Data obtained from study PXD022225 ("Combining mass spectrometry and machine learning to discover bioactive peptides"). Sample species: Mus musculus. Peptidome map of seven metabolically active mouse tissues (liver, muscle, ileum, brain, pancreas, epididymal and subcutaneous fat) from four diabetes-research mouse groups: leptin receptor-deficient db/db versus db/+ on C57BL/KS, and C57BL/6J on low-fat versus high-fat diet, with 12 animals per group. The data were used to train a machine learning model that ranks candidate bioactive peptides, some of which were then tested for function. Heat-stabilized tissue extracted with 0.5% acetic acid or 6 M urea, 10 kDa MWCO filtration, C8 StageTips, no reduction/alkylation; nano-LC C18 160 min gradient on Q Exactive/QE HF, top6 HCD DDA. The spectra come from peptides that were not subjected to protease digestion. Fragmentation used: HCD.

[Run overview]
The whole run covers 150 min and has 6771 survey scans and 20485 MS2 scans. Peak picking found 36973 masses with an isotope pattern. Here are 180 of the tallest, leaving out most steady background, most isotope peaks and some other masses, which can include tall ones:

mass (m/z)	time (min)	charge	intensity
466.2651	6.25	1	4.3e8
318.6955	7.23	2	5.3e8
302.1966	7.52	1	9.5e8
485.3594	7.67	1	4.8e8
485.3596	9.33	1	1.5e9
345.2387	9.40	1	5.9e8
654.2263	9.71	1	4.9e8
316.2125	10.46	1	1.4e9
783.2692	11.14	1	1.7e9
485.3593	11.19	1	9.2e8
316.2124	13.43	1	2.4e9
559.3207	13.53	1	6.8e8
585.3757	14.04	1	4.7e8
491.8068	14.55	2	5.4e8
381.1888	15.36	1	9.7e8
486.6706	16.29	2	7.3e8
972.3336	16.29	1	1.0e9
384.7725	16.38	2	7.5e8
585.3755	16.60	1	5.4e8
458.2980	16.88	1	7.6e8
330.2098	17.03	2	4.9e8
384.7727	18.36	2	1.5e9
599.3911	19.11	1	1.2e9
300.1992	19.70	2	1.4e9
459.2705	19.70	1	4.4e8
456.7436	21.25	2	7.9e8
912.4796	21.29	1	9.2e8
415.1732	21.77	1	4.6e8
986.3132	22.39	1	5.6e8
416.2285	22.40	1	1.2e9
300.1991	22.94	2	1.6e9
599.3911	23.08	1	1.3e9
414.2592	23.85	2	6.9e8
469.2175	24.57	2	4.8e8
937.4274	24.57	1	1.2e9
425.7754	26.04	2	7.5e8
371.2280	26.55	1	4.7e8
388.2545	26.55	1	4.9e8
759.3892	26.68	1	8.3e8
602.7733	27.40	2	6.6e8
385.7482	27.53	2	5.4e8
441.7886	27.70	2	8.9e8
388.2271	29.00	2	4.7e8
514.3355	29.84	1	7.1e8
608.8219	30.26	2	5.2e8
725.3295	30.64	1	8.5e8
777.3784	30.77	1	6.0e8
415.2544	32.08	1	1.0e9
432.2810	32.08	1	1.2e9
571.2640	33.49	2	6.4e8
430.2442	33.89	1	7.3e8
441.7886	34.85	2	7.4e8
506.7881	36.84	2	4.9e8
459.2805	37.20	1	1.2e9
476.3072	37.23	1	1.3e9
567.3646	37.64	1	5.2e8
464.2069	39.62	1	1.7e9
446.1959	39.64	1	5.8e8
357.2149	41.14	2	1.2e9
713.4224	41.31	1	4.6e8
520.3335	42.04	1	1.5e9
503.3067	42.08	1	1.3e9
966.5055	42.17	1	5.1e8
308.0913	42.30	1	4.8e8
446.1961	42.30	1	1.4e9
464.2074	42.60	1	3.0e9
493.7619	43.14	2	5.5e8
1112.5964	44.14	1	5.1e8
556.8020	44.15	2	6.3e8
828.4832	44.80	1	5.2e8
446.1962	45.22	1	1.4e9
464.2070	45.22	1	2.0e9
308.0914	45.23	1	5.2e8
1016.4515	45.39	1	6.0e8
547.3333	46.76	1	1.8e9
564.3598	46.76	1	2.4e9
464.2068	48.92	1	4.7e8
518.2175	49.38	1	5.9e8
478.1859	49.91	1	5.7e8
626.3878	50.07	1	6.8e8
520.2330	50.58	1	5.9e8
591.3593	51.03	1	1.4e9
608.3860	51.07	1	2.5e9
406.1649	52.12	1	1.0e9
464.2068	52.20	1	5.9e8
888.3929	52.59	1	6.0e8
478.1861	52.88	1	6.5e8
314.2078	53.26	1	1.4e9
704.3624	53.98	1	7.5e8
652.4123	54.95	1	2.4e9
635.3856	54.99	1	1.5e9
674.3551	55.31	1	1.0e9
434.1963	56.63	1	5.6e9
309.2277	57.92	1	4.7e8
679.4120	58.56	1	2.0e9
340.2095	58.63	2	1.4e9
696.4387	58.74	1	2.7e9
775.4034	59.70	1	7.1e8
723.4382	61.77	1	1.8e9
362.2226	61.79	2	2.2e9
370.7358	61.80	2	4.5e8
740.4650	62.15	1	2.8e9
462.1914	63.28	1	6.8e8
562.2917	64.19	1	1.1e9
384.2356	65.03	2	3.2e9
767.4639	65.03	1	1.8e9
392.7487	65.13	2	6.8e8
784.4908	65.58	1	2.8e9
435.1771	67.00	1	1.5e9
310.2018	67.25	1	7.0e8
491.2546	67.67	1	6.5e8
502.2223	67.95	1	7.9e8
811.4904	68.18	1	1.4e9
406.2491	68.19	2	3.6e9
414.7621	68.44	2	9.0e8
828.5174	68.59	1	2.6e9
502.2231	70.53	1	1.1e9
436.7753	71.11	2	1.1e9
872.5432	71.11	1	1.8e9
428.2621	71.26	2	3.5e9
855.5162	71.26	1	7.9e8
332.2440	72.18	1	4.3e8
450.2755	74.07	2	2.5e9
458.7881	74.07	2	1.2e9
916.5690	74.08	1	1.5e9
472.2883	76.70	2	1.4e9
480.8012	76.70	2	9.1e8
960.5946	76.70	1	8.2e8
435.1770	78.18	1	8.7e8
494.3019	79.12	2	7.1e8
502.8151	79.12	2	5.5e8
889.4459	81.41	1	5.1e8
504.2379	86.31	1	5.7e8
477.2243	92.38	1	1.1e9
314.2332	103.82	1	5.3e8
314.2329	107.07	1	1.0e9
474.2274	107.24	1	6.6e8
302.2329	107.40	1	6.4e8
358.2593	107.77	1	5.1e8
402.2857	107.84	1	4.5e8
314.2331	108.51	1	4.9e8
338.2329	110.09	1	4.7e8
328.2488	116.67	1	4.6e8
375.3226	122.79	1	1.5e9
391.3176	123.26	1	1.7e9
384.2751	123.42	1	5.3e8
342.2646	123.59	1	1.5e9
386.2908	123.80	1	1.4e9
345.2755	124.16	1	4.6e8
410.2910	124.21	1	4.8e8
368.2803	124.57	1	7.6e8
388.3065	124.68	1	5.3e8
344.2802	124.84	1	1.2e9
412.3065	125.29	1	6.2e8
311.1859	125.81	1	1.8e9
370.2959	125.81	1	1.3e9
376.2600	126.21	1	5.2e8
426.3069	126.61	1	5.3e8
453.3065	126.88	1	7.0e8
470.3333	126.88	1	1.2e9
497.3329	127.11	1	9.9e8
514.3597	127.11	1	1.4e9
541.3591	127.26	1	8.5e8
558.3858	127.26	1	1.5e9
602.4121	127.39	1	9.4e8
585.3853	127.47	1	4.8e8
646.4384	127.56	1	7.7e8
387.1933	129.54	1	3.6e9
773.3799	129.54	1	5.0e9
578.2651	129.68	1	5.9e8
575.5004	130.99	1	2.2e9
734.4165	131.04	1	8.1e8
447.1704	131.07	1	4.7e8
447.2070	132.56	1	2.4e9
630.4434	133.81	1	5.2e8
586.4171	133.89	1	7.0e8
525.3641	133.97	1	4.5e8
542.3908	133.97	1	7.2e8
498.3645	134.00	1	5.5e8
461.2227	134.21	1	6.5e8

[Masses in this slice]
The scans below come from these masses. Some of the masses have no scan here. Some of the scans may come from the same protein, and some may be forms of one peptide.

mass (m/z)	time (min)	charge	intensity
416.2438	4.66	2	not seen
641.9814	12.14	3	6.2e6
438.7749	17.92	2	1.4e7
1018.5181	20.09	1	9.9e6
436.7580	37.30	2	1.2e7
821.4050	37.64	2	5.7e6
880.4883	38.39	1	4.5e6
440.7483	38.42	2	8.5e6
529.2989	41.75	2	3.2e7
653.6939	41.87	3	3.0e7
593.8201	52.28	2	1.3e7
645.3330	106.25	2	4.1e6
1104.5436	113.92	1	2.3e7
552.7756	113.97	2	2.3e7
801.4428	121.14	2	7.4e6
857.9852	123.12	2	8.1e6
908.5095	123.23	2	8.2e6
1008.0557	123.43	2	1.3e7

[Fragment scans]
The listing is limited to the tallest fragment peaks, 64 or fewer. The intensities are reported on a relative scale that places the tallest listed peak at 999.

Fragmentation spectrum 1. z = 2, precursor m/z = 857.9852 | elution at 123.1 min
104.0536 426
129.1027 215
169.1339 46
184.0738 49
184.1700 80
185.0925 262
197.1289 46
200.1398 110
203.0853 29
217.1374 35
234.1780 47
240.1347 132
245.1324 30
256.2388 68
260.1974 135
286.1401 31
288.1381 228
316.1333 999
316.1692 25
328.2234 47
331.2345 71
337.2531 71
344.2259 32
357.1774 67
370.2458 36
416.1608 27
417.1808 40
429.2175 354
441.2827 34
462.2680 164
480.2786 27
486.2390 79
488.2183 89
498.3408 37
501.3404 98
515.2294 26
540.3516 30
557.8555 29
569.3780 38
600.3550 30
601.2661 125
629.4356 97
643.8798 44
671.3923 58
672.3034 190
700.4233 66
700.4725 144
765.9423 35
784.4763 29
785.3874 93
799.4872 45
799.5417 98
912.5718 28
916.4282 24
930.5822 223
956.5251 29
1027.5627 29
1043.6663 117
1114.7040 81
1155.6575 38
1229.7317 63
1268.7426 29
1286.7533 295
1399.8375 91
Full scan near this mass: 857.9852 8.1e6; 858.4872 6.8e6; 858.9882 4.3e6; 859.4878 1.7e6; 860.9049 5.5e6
First choice: [Acetyl]-AAMLGDAIMVAKGLAKL
Confidence in the match: 0.99
Other candidates: n/a
Source protein: Atypical kinase COQ8A, mitochondrial (Coq8a, Q60936)
Ions assigned:
- 104.05: immonium M
- 185.09: b2
- 200.14: int AK
- 203.09: int AM
- 217.14: int ML-CO
- 245.13: int ML
- 260.20: y2
- 286.14: int LGD
- 288.14: a3
- 316.13: b3
- 316.17: int AML
- 331.23: y3
- 357.18: int LGDA
- 370.25: int AKGL
- 417.18: int MLGD
- 429.22: b4
- 486.24: b5
- 501.34: y5
- 557.86: y11++
- 601.27: b6
- 629.44: y6
- 643.88: y13++
- 672.30: b7
- 700.42: y14++
- 700.47: y7
- 765.94: y15++
- 785.39: b8
- 799.54: y8
- 916.43: b9
- 930.58: y9
- 1043.67: y10
- 1114.70: y11
- 1229.73: y12
- 1268.74: y13-H2O
- 1286.75: y13
- 1399.84: y14

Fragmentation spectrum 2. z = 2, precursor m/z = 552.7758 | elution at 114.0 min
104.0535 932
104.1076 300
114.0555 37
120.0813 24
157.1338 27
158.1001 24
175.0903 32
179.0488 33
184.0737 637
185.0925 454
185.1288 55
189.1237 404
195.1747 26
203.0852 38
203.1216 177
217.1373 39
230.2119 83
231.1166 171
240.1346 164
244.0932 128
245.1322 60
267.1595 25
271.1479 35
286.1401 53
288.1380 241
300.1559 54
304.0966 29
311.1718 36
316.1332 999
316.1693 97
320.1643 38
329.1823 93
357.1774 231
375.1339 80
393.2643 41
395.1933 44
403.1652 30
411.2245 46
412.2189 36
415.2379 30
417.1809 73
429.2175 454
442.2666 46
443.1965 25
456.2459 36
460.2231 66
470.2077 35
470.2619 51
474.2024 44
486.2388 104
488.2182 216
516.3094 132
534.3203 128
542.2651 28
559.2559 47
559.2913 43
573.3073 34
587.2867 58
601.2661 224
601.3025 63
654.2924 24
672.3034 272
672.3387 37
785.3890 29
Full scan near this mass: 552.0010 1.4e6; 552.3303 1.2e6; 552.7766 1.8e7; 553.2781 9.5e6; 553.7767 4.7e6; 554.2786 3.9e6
Relative to scan 1, this peptide measures about 610.42 Da lighter. Shared peaks include that scan's b2, b3, b4, b5, b6, b7 and b8. Moved by the same mass: that scan's y8 to 189.12 (y2 here), y9 to 320.16 (y3 here).
First choice: [Acetyl]-AAMLGDAIMVA
Confidence in the match: 0.99
Other candidates: n/a
Source protein: Atypical kinase COQ8A, mitochondrial (Coq8a, Q60936)
Ions assigned:
- 104.05: immonium M
- 114.06: b1
- 157.13: int AI-CO
- 175.09: int AM-CO
- 185.09: b2
- 185.13: int AI
- 189.12: y2
- 203.09: int AM
- 203.12: int MV-CO
- 217.14: int ML-CO
- 231.12: int MV
- 244.09: int GDA
- 245.13: int ML
- 286.14: int LGD
- 288.14: a3
- 300.16: int DAI
- 316.13: b3
- 316.17: int AML
- 320.16: y3
- 357.18: int LGDA
- 415.24: y4-H2O
- 417.18: int MLGD
- 429.22: b4
- 486.24: b5
- 601.27: b6
- 601.30: y6-H2O
- 654.29: b7-H2O
- 672.30: b7
- 785.39: b8

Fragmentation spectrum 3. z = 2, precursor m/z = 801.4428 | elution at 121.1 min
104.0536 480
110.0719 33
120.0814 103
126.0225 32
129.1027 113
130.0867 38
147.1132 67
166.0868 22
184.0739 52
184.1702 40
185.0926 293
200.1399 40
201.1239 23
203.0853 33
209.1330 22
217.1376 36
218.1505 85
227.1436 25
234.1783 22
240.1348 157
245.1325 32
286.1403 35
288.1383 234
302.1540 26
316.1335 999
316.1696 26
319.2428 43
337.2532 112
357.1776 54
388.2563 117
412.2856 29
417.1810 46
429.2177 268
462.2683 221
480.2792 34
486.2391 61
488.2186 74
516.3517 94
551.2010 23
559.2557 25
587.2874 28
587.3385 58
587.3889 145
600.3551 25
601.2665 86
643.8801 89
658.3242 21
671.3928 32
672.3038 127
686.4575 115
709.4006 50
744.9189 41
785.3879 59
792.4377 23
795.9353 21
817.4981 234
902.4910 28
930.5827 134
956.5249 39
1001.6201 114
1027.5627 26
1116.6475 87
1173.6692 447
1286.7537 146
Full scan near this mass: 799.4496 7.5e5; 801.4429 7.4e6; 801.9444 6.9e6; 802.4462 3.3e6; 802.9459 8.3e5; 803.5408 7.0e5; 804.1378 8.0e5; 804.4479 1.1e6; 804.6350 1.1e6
Against scan 1, the neutral mass is about 113.08 Da lighter. Shared peaks include scan 1's b2, b3, b4, b5, b6, b7 and b8. Shifted by that mass: scan 1's y2 to 147.11 (y1 here), y3 to 218.15 (y2 here), y5 to 388.26 (y4 here), y6 to 516.35 (y5 here), y7 to 587.39 (y6 here).
First choice: [Acetyl]-AAMLGDAIMVAKGLAK
Confidence in the match: 0.99
Other candidates: n/a
Source protein: Atypical kinase COQ8A, mitochondrial (Coq8a, Q60936)
Ions assigned:
- 104.05: immonium M
- 129.10: y1-H2O
- 130.09: y1-NH3
- 147.11: y1
- 185.09: b2
- 200.14: y2-H2O
- 201.12: y2-NH3
- 203.09: int AM
- 217.14: int ML-CO
- 218.15: y2
- 245.13: int ML
- 286.14: int LGD
- 288.14: a3
- 302.15: int MLG
- 316.13: b3
- 316.17: int AML
- 357.18: int LGDA
- 388.26: y4
- 417.18: int MLGD
- 429.22: b4
- 486.24: b5
- 516.35: y5
- 587.34: y12++
- 587.39: y6
- 601.27: b6
- 643.88: y13++
- 672.30: b7
- 686.46: y7
- 709.40: y14++
- 744.92: y15++
- 785.39: b8
- 792.44: prec-H2O++
- 817.50: y8
- 930.58: y9
- 1001.62: y10
- 1116.65: y11
- 1173.67: y12
- 1286.75: y13

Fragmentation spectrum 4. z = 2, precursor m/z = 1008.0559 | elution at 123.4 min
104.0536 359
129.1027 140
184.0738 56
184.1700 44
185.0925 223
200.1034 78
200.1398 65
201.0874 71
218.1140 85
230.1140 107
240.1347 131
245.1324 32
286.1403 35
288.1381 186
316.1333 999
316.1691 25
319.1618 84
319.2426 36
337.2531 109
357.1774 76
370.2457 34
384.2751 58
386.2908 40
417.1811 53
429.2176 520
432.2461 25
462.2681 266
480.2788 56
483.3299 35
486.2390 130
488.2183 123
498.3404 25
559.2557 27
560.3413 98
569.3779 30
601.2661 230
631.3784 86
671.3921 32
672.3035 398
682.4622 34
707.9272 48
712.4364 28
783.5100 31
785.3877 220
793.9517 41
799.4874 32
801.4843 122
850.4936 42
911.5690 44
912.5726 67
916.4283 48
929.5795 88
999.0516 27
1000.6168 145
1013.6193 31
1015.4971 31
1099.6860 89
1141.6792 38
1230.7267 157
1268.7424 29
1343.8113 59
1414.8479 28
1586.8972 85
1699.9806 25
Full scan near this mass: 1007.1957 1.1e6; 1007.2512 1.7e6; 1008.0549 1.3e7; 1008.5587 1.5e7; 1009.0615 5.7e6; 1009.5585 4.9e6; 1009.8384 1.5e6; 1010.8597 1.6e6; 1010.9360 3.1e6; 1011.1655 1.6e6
Compared with scan 1, the neutral mass is about 300.14 Da heavier. Shared peaks include that scan's b2, b3, b4, b5, b6, b7, b8 and b9. Shifted by that mass: scan 1's y2 to 560.34 (y5 here), y3 to 631.38 (y6 here), y5 to 801.48 (y8 here), y6 to 929.58 (y9 here), y7 to 1000.62 (y10 here).
First choice: [Acetyl]-AAMLGDAIMVAKGLAKLTQA
Confidence in the match: 0.99
Other candidates: n/a
Source protein: Atypical kinase COQ8A, mitochondrial (Coq8a, Q60936)
Ions assigned:
- 104.05: immonium M
- 185.09: b2
- 200.10: y2-H2O
- 200.14: int AK
- 201.09: y2-NH3
- 218.11: y2
- 230.11: int TQ
- 245.13: int ML
- 286.14: int LGD
- 288.14: a3
- 316.13: b3
- 316.17: int AML
- 319.16: y3
- 357.18: int LGDA
- 370.25: int AKGL
- 417.18: int MLGD
- 429.22: b4
- 432.25: y4
- 486.24: b5
- 560.34: y5
- 601.27: b6
- 631.38: y6
- 672.30: b7
- 707.93: y14++
- 785.39: b8
- 793.95: y16++
- 801.48: y8
- 850.49: y17++
- 911.57: y9-H2O
- 916.43: b9
- 929.58: y9
- 999.05: prec-H2O++
- 1000.62: y10
- 1015.50: b10
- 1099.69: y11
- 1230.73: y12
- 1343.81: y13
- 1414.85: y14
- 1586.90: y16
- 1699.98: y17

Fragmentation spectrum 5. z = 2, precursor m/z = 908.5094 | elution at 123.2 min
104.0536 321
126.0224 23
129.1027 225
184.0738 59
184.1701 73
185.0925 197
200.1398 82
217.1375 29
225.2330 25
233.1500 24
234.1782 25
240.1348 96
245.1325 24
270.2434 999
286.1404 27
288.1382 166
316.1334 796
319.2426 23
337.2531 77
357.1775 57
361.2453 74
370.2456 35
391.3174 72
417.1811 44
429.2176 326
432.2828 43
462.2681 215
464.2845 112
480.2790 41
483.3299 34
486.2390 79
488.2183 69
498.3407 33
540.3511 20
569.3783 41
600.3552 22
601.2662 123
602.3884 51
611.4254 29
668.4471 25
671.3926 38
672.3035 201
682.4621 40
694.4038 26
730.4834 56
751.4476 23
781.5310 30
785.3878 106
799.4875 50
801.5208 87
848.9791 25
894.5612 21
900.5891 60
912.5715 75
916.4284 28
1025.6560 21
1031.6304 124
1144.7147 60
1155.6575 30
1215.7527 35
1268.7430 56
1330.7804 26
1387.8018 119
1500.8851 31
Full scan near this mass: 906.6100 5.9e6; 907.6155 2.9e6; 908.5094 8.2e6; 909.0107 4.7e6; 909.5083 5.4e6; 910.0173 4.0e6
Compared with scan 1, this peptide measures about 101.05 Da heavier. Shared peaks include that scan's b2, b3, b4, b5, b6, b7, b8 and b9. Shifted by that mass: scan 1's y2 to 361.25 (y3 here), y3 to 432.28 (y4 here), y5 to 602.39 (y6 here), y6 to 730.48 (y7 here), y7 to 801.52 (y8 here).
First choice: [Acetyl]-AAMLGDAIMVAKGLAKLT
Confidence in the match: 0.99
Other candidates: n/a
Source protein: Atypical kinase COQ8A, mitochondrial (Coq8a, Q60936)
Ions assigned:
- 104.05: immonium M
- 185.09: b2
- 200.14: int AK
- 217.14: int ML-CO
- 233.15: y2
- 245.13: int ML
- 286.14: int LGD
- 288.14: a3
- 316.13: b3
- 357.18: int LGDA
- 361.25: y3
- 370.25: int AKGL
- 417.18: int MLGD
- 429.22: b4
- 432.28: y4
- 486.24: b5
- 601.27: b6
- 602.39: y6
- 672.30: b7
- 694.40: y14++
- 730.48: y7
- 785.39: b8
- 801.52: y8
- 848.98: b17++
- 900.59: y9
- 916.43: b9
- 1031.63: y10
- 1144.71: y11
- 1215.75: y12
- 1330.78: y13
- 1387.80: y14
- 1500.89: y15

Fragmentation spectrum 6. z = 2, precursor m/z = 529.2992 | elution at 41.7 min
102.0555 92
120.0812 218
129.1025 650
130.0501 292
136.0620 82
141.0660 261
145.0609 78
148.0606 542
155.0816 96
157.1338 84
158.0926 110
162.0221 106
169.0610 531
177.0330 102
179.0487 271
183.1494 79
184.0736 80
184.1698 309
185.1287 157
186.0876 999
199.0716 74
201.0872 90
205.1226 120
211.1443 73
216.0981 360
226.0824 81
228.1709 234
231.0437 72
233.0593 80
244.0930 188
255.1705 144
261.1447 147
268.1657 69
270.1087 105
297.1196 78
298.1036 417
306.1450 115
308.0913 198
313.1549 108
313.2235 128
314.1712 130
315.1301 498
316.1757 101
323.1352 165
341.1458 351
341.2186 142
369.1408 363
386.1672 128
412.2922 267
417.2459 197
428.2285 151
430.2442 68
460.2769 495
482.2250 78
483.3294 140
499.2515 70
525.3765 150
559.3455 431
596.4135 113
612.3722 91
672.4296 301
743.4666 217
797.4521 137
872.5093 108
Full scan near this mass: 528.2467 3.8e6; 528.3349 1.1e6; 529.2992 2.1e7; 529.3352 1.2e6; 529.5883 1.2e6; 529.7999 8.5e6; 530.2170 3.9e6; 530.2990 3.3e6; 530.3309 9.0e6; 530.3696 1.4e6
First choice: ANEALVKALE
Confidence in the match: 0.99
Other candidates: n/a
Source protein: ATP synthase F(1) complex subunit delta, mitochondrial (Atp5f1d, Q9D3D9)
Ions assigned:
- 102.06: immonium E
- 130.05: y1-H2O
- 148.06: y1
- 157.13: int AL-CO
- 158.09: a2
- 169.06: b2-NH3
- 185.13: int AL
- 186.09: b2
- 201.09: int EA
- 216.10: int NE-CO
- 226.08: int NE-H2O
- 228.17: int VK
- 244.09: int NE
- 261.14: y2
- 297.12: b3-H2O
- 298.10: b3-NH3
- 313.22: int KAL
- 314.17: y3-H2O
- 315.13: b3
- 369.14: b4-NH3
- 386.17: b4
- 412.29: int ALVK
- 460.28: y4
- 482.23: b5-NH3
- 499.25: b5
- 559.35: y5
- 672.43: y6
- 743.47: y7
- 797.45: b8
- 872.51: y8

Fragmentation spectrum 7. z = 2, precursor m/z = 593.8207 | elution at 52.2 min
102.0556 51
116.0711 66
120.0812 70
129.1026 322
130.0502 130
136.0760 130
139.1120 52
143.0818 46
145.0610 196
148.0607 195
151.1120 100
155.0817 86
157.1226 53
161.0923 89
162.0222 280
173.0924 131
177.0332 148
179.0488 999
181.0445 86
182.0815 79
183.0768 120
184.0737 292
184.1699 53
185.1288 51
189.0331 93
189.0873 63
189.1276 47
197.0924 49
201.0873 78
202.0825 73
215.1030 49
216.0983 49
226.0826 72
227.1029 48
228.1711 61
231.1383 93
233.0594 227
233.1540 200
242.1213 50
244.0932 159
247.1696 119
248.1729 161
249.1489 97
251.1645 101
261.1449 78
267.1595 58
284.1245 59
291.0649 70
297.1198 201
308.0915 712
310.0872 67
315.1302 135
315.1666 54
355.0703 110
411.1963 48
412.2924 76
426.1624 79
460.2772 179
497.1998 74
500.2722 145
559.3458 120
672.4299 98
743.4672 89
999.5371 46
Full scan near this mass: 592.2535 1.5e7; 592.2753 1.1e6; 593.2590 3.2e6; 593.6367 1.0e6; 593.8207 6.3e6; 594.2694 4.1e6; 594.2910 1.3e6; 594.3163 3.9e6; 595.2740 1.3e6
Compared with scan 6, this peptide measures about 129.04 Da heavier. The peaks in common include that scan's y1, y2, y4, y5, y6 and y7. Moved by the same mass: that scan's b2 to 315.13 (b3 here).
First choice: EANEALVKALE
Confidence in the match: 0.99
Other candidates: n/a
Source protein: ATP synthase F(1) complex subunit delta, mitochondrial (Atp5f1d, Q9D3D9)
Ions assigned:
- 102.06: a1
- 130.05: y1-H2O
- 148.06: y1
- 173.09: a2
- 183.08: b2-H2O
- 201.09: b2
- 261.14: y2
- 297.12: b3-H2O
- 315.13: b3
- 412.29: int ALVK
- 426.16: b4-H2O
- 460.28: y4
- 497.20: b5-H2O
- 559.35: y5
- 672.43: y6
- 743.47: y7

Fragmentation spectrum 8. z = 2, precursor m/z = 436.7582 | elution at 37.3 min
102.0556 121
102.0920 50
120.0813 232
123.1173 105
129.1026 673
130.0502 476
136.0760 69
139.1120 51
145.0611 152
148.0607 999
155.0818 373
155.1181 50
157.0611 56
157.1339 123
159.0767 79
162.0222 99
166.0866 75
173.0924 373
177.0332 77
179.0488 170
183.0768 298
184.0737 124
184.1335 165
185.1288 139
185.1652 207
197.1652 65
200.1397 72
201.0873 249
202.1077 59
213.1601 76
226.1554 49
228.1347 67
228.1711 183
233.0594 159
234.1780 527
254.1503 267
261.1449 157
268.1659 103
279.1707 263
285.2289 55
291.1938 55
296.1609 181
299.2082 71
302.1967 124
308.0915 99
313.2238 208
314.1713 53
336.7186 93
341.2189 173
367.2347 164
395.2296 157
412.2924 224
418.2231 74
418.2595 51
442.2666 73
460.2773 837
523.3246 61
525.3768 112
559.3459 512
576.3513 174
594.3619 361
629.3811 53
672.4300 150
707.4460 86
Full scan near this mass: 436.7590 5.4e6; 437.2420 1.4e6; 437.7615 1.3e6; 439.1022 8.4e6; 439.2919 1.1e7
Relative to scan 6, the neutral mass is about 185.08 Da lighter. Recurring here: that scan's y1, y2, y4, y5 and y6. Shifted by that mass: scan 6's b4 to 201.09 (b2 here), b5 to 314.17 (b3 here).
First choice: EALVKALE
Confidence in the match: 0.99
Other candidates: n/a
Source protein: ATP synthase F(1) complex subunit delta, mitochondrial (Atp5f1d, Q9D3D9)
Ions assigned:
- 102.06: a1
- 130.05: y1-H2O
- 148.06: y1
- 157.13: int AL-CO
- 173.09: a2
- 183.08: b2-H2O
- 185.13: int AL
- 185.17: int LV-CO
- 200.14: int KA
- 201.09: b2
- 213.16: int LV
- 228.17: int VK
- 261.14: y2
- 296.16: b3-H2O
- 299.21: int VKA
- 313.22: int KAL
- 314.17: b3
- 336.72: y6++
- 395.23: b4-H2O
- 412.29: int ALVK
- 442.27: y4-H2O
- 460.28: y4
- 523.32: b5-H2O
- 559.35: y5
- 594.36: b6-H2O
- 672.43: y6
- 707.45: b7-H2O

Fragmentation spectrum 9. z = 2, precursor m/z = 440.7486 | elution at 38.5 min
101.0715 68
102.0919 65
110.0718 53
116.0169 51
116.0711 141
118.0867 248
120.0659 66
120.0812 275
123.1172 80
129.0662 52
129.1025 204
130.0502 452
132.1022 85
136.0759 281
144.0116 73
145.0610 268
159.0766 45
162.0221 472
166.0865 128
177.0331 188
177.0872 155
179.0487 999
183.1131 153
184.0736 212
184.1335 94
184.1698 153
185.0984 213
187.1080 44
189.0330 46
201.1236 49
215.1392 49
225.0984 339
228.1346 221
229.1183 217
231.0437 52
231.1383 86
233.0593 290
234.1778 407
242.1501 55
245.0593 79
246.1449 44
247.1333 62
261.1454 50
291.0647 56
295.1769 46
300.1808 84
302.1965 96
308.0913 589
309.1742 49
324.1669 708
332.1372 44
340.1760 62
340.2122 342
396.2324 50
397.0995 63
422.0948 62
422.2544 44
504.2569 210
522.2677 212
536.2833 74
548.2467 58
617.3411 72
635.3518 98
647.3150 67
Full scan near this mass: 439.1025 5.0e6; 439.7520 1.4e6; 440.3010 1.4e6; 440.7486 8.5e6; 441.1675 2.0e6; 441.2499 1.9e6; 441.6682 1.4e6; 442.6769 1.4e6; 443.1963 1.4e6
First choice: SHVPTLQV
Confidence in the match: 0.90
Other candidates: n/a
Source protein: ATP synthase F(1) complex subunit delta, mitochondrial (Atp5f1d, Q9D3D9)
Ions assigned:
- 101.07: immonium Q
- 110.07: immonium H
- 118.09: y1
- 225.10: b2
- 228.13: y2-H2O
- 229.12: y2-NH3
- 246.14: y2
- 309.17: b6-H2O++
- 324.17: b3
- 504.26: b5-H2O
- 522.27: b5
- 617.34: b6-H2O
- 635.35: b6

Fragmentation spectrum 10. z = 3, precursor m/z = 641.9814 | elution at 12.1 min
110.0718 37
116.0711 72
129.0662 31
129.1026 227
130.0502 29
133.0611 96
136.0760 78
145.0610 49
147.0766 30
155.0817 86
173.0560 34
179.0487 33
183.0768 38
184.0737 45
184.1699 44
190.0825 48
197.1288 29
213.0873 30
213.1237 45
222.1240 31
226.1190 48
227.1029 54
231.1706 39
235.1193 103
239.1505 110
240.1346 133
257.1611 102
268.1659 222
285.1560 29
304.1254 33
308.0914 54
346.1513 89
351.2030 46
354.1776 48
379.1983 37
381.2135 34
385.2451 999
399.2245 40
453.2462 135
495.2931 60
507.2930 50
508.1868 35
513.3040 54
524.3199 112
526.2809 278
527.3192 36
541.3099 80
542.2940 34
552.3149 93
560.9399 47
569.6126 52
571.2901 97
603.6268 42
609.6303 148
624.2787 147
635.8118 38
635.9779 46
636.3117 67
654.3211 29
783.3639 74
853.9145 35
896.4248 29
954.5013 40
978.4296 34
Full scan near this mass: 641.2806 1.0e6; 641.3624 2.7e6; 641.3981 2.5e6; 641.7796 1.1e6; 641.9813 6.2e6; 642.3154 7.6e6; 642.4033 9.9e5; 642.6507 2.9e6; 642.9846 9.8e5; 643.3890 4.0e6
First choice: [Acetyl]-SAPRAEEQPSRSGERQP
Confidence in the match: 0.90
Other candidates: n/a
Source protein: Solute carrier family 15 member 3 (Slc15a3, Q8BPX9)
Ions assigned:
- 116.07: y1
- 130.05: b1
- 183.08: b2-H2O
- 226.12: y2-H2O
- 227.10: y2-NH3
- 571.29: y10++
- 635.81: y11++
- 635.98: prec-H2O+++
- 636.31: prec-NH3+++
- 654.32: b6
- 783.36: b7
- 853.91: y15-NH3++
- 896.42: b16-NH3++

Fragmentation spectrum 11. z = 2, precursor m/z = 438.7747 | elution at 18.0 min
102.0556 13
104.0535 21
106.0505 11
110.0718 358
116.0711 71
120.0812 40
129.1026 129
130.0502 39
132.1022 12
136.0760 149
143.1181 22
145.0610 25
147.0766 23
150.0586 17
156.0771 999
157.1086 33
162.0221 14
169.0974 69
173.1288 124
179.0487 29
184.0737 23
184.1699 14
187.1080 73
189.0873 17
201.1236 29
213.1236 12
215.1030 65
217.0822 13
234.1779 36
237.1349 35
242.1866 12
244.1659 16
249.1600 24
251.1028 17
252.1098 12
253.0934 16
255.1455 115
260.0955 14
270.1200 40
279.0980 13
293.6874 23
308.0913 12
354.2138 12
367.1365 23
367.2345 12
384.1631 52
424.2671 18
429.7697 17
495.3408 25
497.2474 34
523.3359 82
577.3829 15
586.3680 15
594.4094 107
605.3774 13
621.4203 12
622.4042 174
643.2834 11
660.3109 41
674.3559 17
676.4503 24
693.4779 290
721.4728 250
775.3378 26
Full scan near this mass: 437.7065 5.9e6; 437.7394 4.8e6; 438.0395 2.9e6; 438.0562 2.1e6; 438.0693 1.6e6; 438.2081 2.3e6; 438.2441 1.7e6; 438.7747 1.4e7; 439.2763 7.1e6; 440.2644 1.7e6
First choice: RPGLVVVH
Confidence in the match: 0.95
Other candidates: n/a
Source protein: ATP synthase F(1) complex subunit delta, mitochondrial (Atp5f1d, Q9D3D9)
Ions assigned:
- 110.07: immonium H
- 156.08: y1
- 237.13: b2-NH3
- 255.15: y2
- 354.21: y3
- 367.23: int PGLV
- 424.27: b4
- 429.77: prec-H2O++
- 495.34: a5
- 523.34: b5
- 594.41: a6
- 605.38: b6-NH3
- 622.40: b6
- 693.48: a7
- 721.47: b7

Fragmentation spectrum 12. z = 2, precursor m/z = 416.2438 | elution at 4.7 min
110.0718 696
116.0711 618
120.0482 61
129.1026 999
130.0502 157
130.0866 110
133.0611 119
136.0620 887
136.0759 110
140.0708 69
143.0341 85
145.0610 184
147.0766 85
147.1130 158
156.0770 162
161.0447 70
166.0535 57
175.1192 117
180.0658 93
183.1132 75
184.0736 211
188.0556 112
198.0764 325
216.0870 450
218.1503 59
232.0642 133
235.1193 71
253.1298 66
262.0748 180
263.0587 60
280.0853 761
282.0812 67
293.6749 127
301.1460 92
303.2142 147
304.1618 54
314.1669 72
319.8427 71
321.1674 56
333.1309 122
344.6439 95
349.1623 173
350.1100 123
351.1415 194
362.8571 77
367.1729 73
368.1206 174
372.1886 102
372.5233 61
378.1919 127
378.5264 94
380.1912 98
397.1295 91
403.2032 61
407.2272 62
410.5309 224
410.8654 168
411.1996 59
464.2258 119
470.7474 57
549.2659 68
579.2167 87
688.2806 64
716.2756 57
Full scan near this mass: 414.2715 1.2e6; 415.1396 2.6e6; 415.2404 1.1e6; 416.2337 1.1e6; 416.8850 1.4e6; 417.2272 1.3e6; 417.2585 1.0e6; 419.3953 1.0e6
First choice: none found

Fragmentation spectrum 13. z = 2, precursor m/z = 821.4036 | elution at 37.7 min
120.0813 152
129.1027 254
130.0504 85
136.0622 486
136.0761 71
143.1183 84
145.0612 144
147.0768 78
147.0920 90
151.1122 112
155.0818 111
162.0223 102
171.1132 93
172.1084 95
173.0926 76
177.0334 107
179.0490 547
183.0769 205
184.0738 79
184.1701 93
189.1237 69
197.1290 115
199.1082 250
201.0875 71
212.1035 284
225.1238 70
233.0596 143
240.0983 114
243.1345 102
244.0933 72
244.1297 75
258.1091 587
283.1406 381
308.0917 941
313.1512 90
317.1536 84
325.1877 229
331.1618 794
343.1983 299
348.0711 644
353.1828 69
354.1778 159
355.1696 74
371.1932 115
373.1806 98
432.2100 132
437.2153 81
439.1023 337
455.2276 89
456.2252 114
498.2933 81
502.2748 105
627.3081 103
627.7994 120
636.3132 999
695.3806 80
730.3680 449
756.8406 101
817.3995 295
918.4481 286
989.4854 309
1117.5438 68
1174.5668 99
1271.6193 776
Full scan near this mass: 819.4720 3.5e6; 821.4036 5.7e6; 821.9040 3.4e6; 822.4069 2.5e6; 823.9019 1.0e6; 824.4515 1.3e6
First choice: EAGLPGQATSPMGRVNG
Confidence in the match: 0.99
Other candidates: n/a
Source protein: Atypical kinase COQ8A, mitochondrial (Coq8a, Q60936)
Ions assigned:
- 173.09: a2
- 183.08: b2-H2O
- 201.09: b2
- 240.10: b3-H2O
- 258.11: b3
- 283.14: int PGQ
- 325.19: int GLPG
- 343.20: a4
- 353.18: b4-H2O
- 354.18: int PGQA
- 371.19: b4
- 455.23: int PGQAT
- 502.27: y5
- 627.31: y13-H2O++
- 627.80: y13-NH3++
- 636.31: y13++
- 730.37: y7
- 817.40: y8
- 918.45: y9
- 989.49: y10
- 1117.54: y11
- 1174.57: y12
- 1271.62: y13

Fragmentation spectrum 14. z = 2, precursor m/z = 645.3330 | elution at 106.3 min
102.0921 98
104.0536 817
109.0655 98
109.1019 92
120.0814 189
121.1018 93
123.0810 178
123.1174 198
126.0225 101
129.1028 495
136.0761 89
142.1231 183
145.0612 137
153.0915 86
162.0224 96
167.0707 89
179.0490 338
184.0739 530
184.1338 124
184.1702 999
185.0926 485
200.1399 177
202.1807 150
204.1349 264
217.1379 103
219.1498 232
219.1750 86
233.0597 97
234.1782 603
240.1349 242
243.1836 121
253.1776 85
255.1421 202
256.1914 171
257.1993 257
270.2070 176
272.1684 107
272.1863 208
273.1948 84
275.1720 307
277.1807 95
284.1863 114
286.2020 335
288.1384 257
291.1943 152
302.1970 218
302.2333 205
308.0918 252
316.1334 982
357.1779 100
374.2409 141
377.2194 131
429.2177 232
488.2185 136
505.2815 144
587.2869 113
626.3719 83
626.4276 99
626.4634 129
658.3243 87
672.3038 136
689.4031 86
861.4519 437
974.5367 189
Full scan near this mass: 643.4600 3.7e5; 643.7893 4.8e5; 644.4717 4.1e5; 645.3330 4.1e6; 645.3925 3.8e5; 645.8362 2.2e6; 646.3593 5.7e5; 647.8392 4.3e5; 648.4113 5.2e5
Against scan 2, this peptide measures about 185.11 Da heavier. Shared peaks include scan 2's b2, b3, b4 and b7. Shifted by that mass: scan 2's y2 to 374.24 (y4 here), y3 to 505.28 (y5 here).
First choice: [Acetyl]-AAMLGDAIMVAKG
Confidence in the match: 0.99
Other candidates: n/a
Source protein: Atypical kinase COQ8A, mitochondrial (Coq8a, Q60936)
Ions assigned:
- 104.05: immonium M
- 185.09: b2
- 204.13: y2
- 275.17: y3
- 288.14: a3
- 316.13: b3
- 357.18: int LGDA
- 374.24: y4
- 429.22: b4
- 505.28: y5
- 672.30: b7
- 689.40: y7
- 861.45: y9
- 974.54: y10

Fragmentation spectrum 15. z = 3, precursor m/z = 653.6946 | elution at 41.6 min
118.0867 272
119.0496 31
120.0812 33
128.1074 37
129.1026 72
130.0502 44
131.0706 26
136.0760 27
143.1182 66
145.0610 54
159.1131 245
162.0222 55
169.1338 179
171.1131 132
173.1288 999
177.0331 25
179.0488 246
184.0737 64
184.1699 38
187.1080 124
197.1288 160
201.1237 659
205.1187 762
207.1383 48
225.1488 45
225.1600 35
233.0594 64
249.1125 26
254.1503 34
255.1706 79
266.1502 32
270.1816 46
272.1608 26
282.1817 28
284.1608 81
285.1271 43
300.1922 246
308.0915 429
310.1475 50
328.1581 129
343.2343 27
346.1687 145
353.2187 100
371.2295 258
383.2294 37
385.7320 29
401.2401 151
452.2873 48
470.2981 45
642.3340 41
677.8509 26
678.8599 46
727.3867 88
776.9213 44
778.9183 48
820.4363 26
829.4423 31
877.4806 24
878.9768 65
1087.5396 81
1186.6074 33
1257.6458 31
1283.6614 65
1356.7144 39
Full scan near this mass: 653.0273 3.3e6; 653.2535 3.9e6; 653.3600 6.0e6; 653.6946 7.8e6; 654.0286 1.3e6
First choice: VSLQPVESESVKVASITVS
Confidence in the match: 0.90
Other candidates: n/a
Source protein: Zinc finger protein 280B (Zfp280b, Q505F4)
Ions assigned:
- 159.11: a2
- 187.11: b2
- 205.12: y2
- 254.15: int ASI-H2O
- 272.16: int ASI
- 282.18: b3-H2O
- 300.19: b3
- 371.23: int VASI
- 401.24: y4-H2O
- 452.29: y9++
- 642.33: b12++
- 727.39: b14++
- 1283.66: b12

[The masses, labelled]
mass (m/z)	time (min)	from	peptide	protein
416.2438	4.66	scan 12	not assigned	-
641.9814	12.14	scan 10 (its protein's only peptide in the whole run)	[Acetyl]-SAPRAEEQPSRSGERQP	Slc15a3 (rests on one peptide)
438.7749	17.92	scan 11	RPGLVVVH	Atp5f1d
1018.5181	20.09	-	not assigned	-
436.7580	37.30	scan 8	EALVKALE	Atp5f1d
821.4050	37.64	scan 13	EAGLPGQATSPMGRVNG	Coq8a
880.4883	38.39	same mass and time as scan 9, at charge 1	SHVPTLQV	Atp5f1d
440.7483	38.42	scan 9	SHVPTLQV	Atp5f1d
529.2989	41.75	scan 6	ANEALVKALE	Atp5f1d
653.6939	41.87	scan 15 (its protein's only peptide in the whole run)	VSLQPVESESVKVASITVS	Zfp280b (rests on one peptide)
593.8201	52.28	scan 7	EANEALVKALE	Atp5f1d
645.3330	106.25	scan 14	[Acetyl]-AAMLGDAIMVAKG	Coq8a
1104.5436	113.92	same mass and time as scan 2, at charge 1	[Acetyl]-AAMLGDAIMVA	Coq8a
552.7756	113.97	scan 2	[Acetyl]-AAMLGDAIMVA	Coq8a
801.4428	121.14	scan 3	[Acetyl]-AAMLGDAIMVAKGLAK	Coq8a
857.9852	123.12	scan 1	[Acetyl]-AAMLGDAIMVAKGLAKL	Coq8a
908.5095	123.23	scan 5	[Acetyl]-AAMLGDAIMVAKGLAKLT	Coq8a
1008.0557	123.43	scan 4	[Acetyl]-AAMLGDAIMVAKGLAKLTQA	Coq8a

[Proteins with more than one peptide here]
- Scans 1, 2, 3, 4, 5, 13 and 14: 7 peptides of Atypical kinase COQ8A, mitochondrial (Coq8a, Q60936). These scans cover residues 2-21 and 124-140 of its 645 residues.
- Scans 6, 7, 8, 9 and 11: 5 peptides of ATP synthase F(1) complex subunit delta, mitochondrial (Atp5f1d, Q9D3D9). These scans cover residues 72-79, 81-88 and 158-168 of its 168 residues.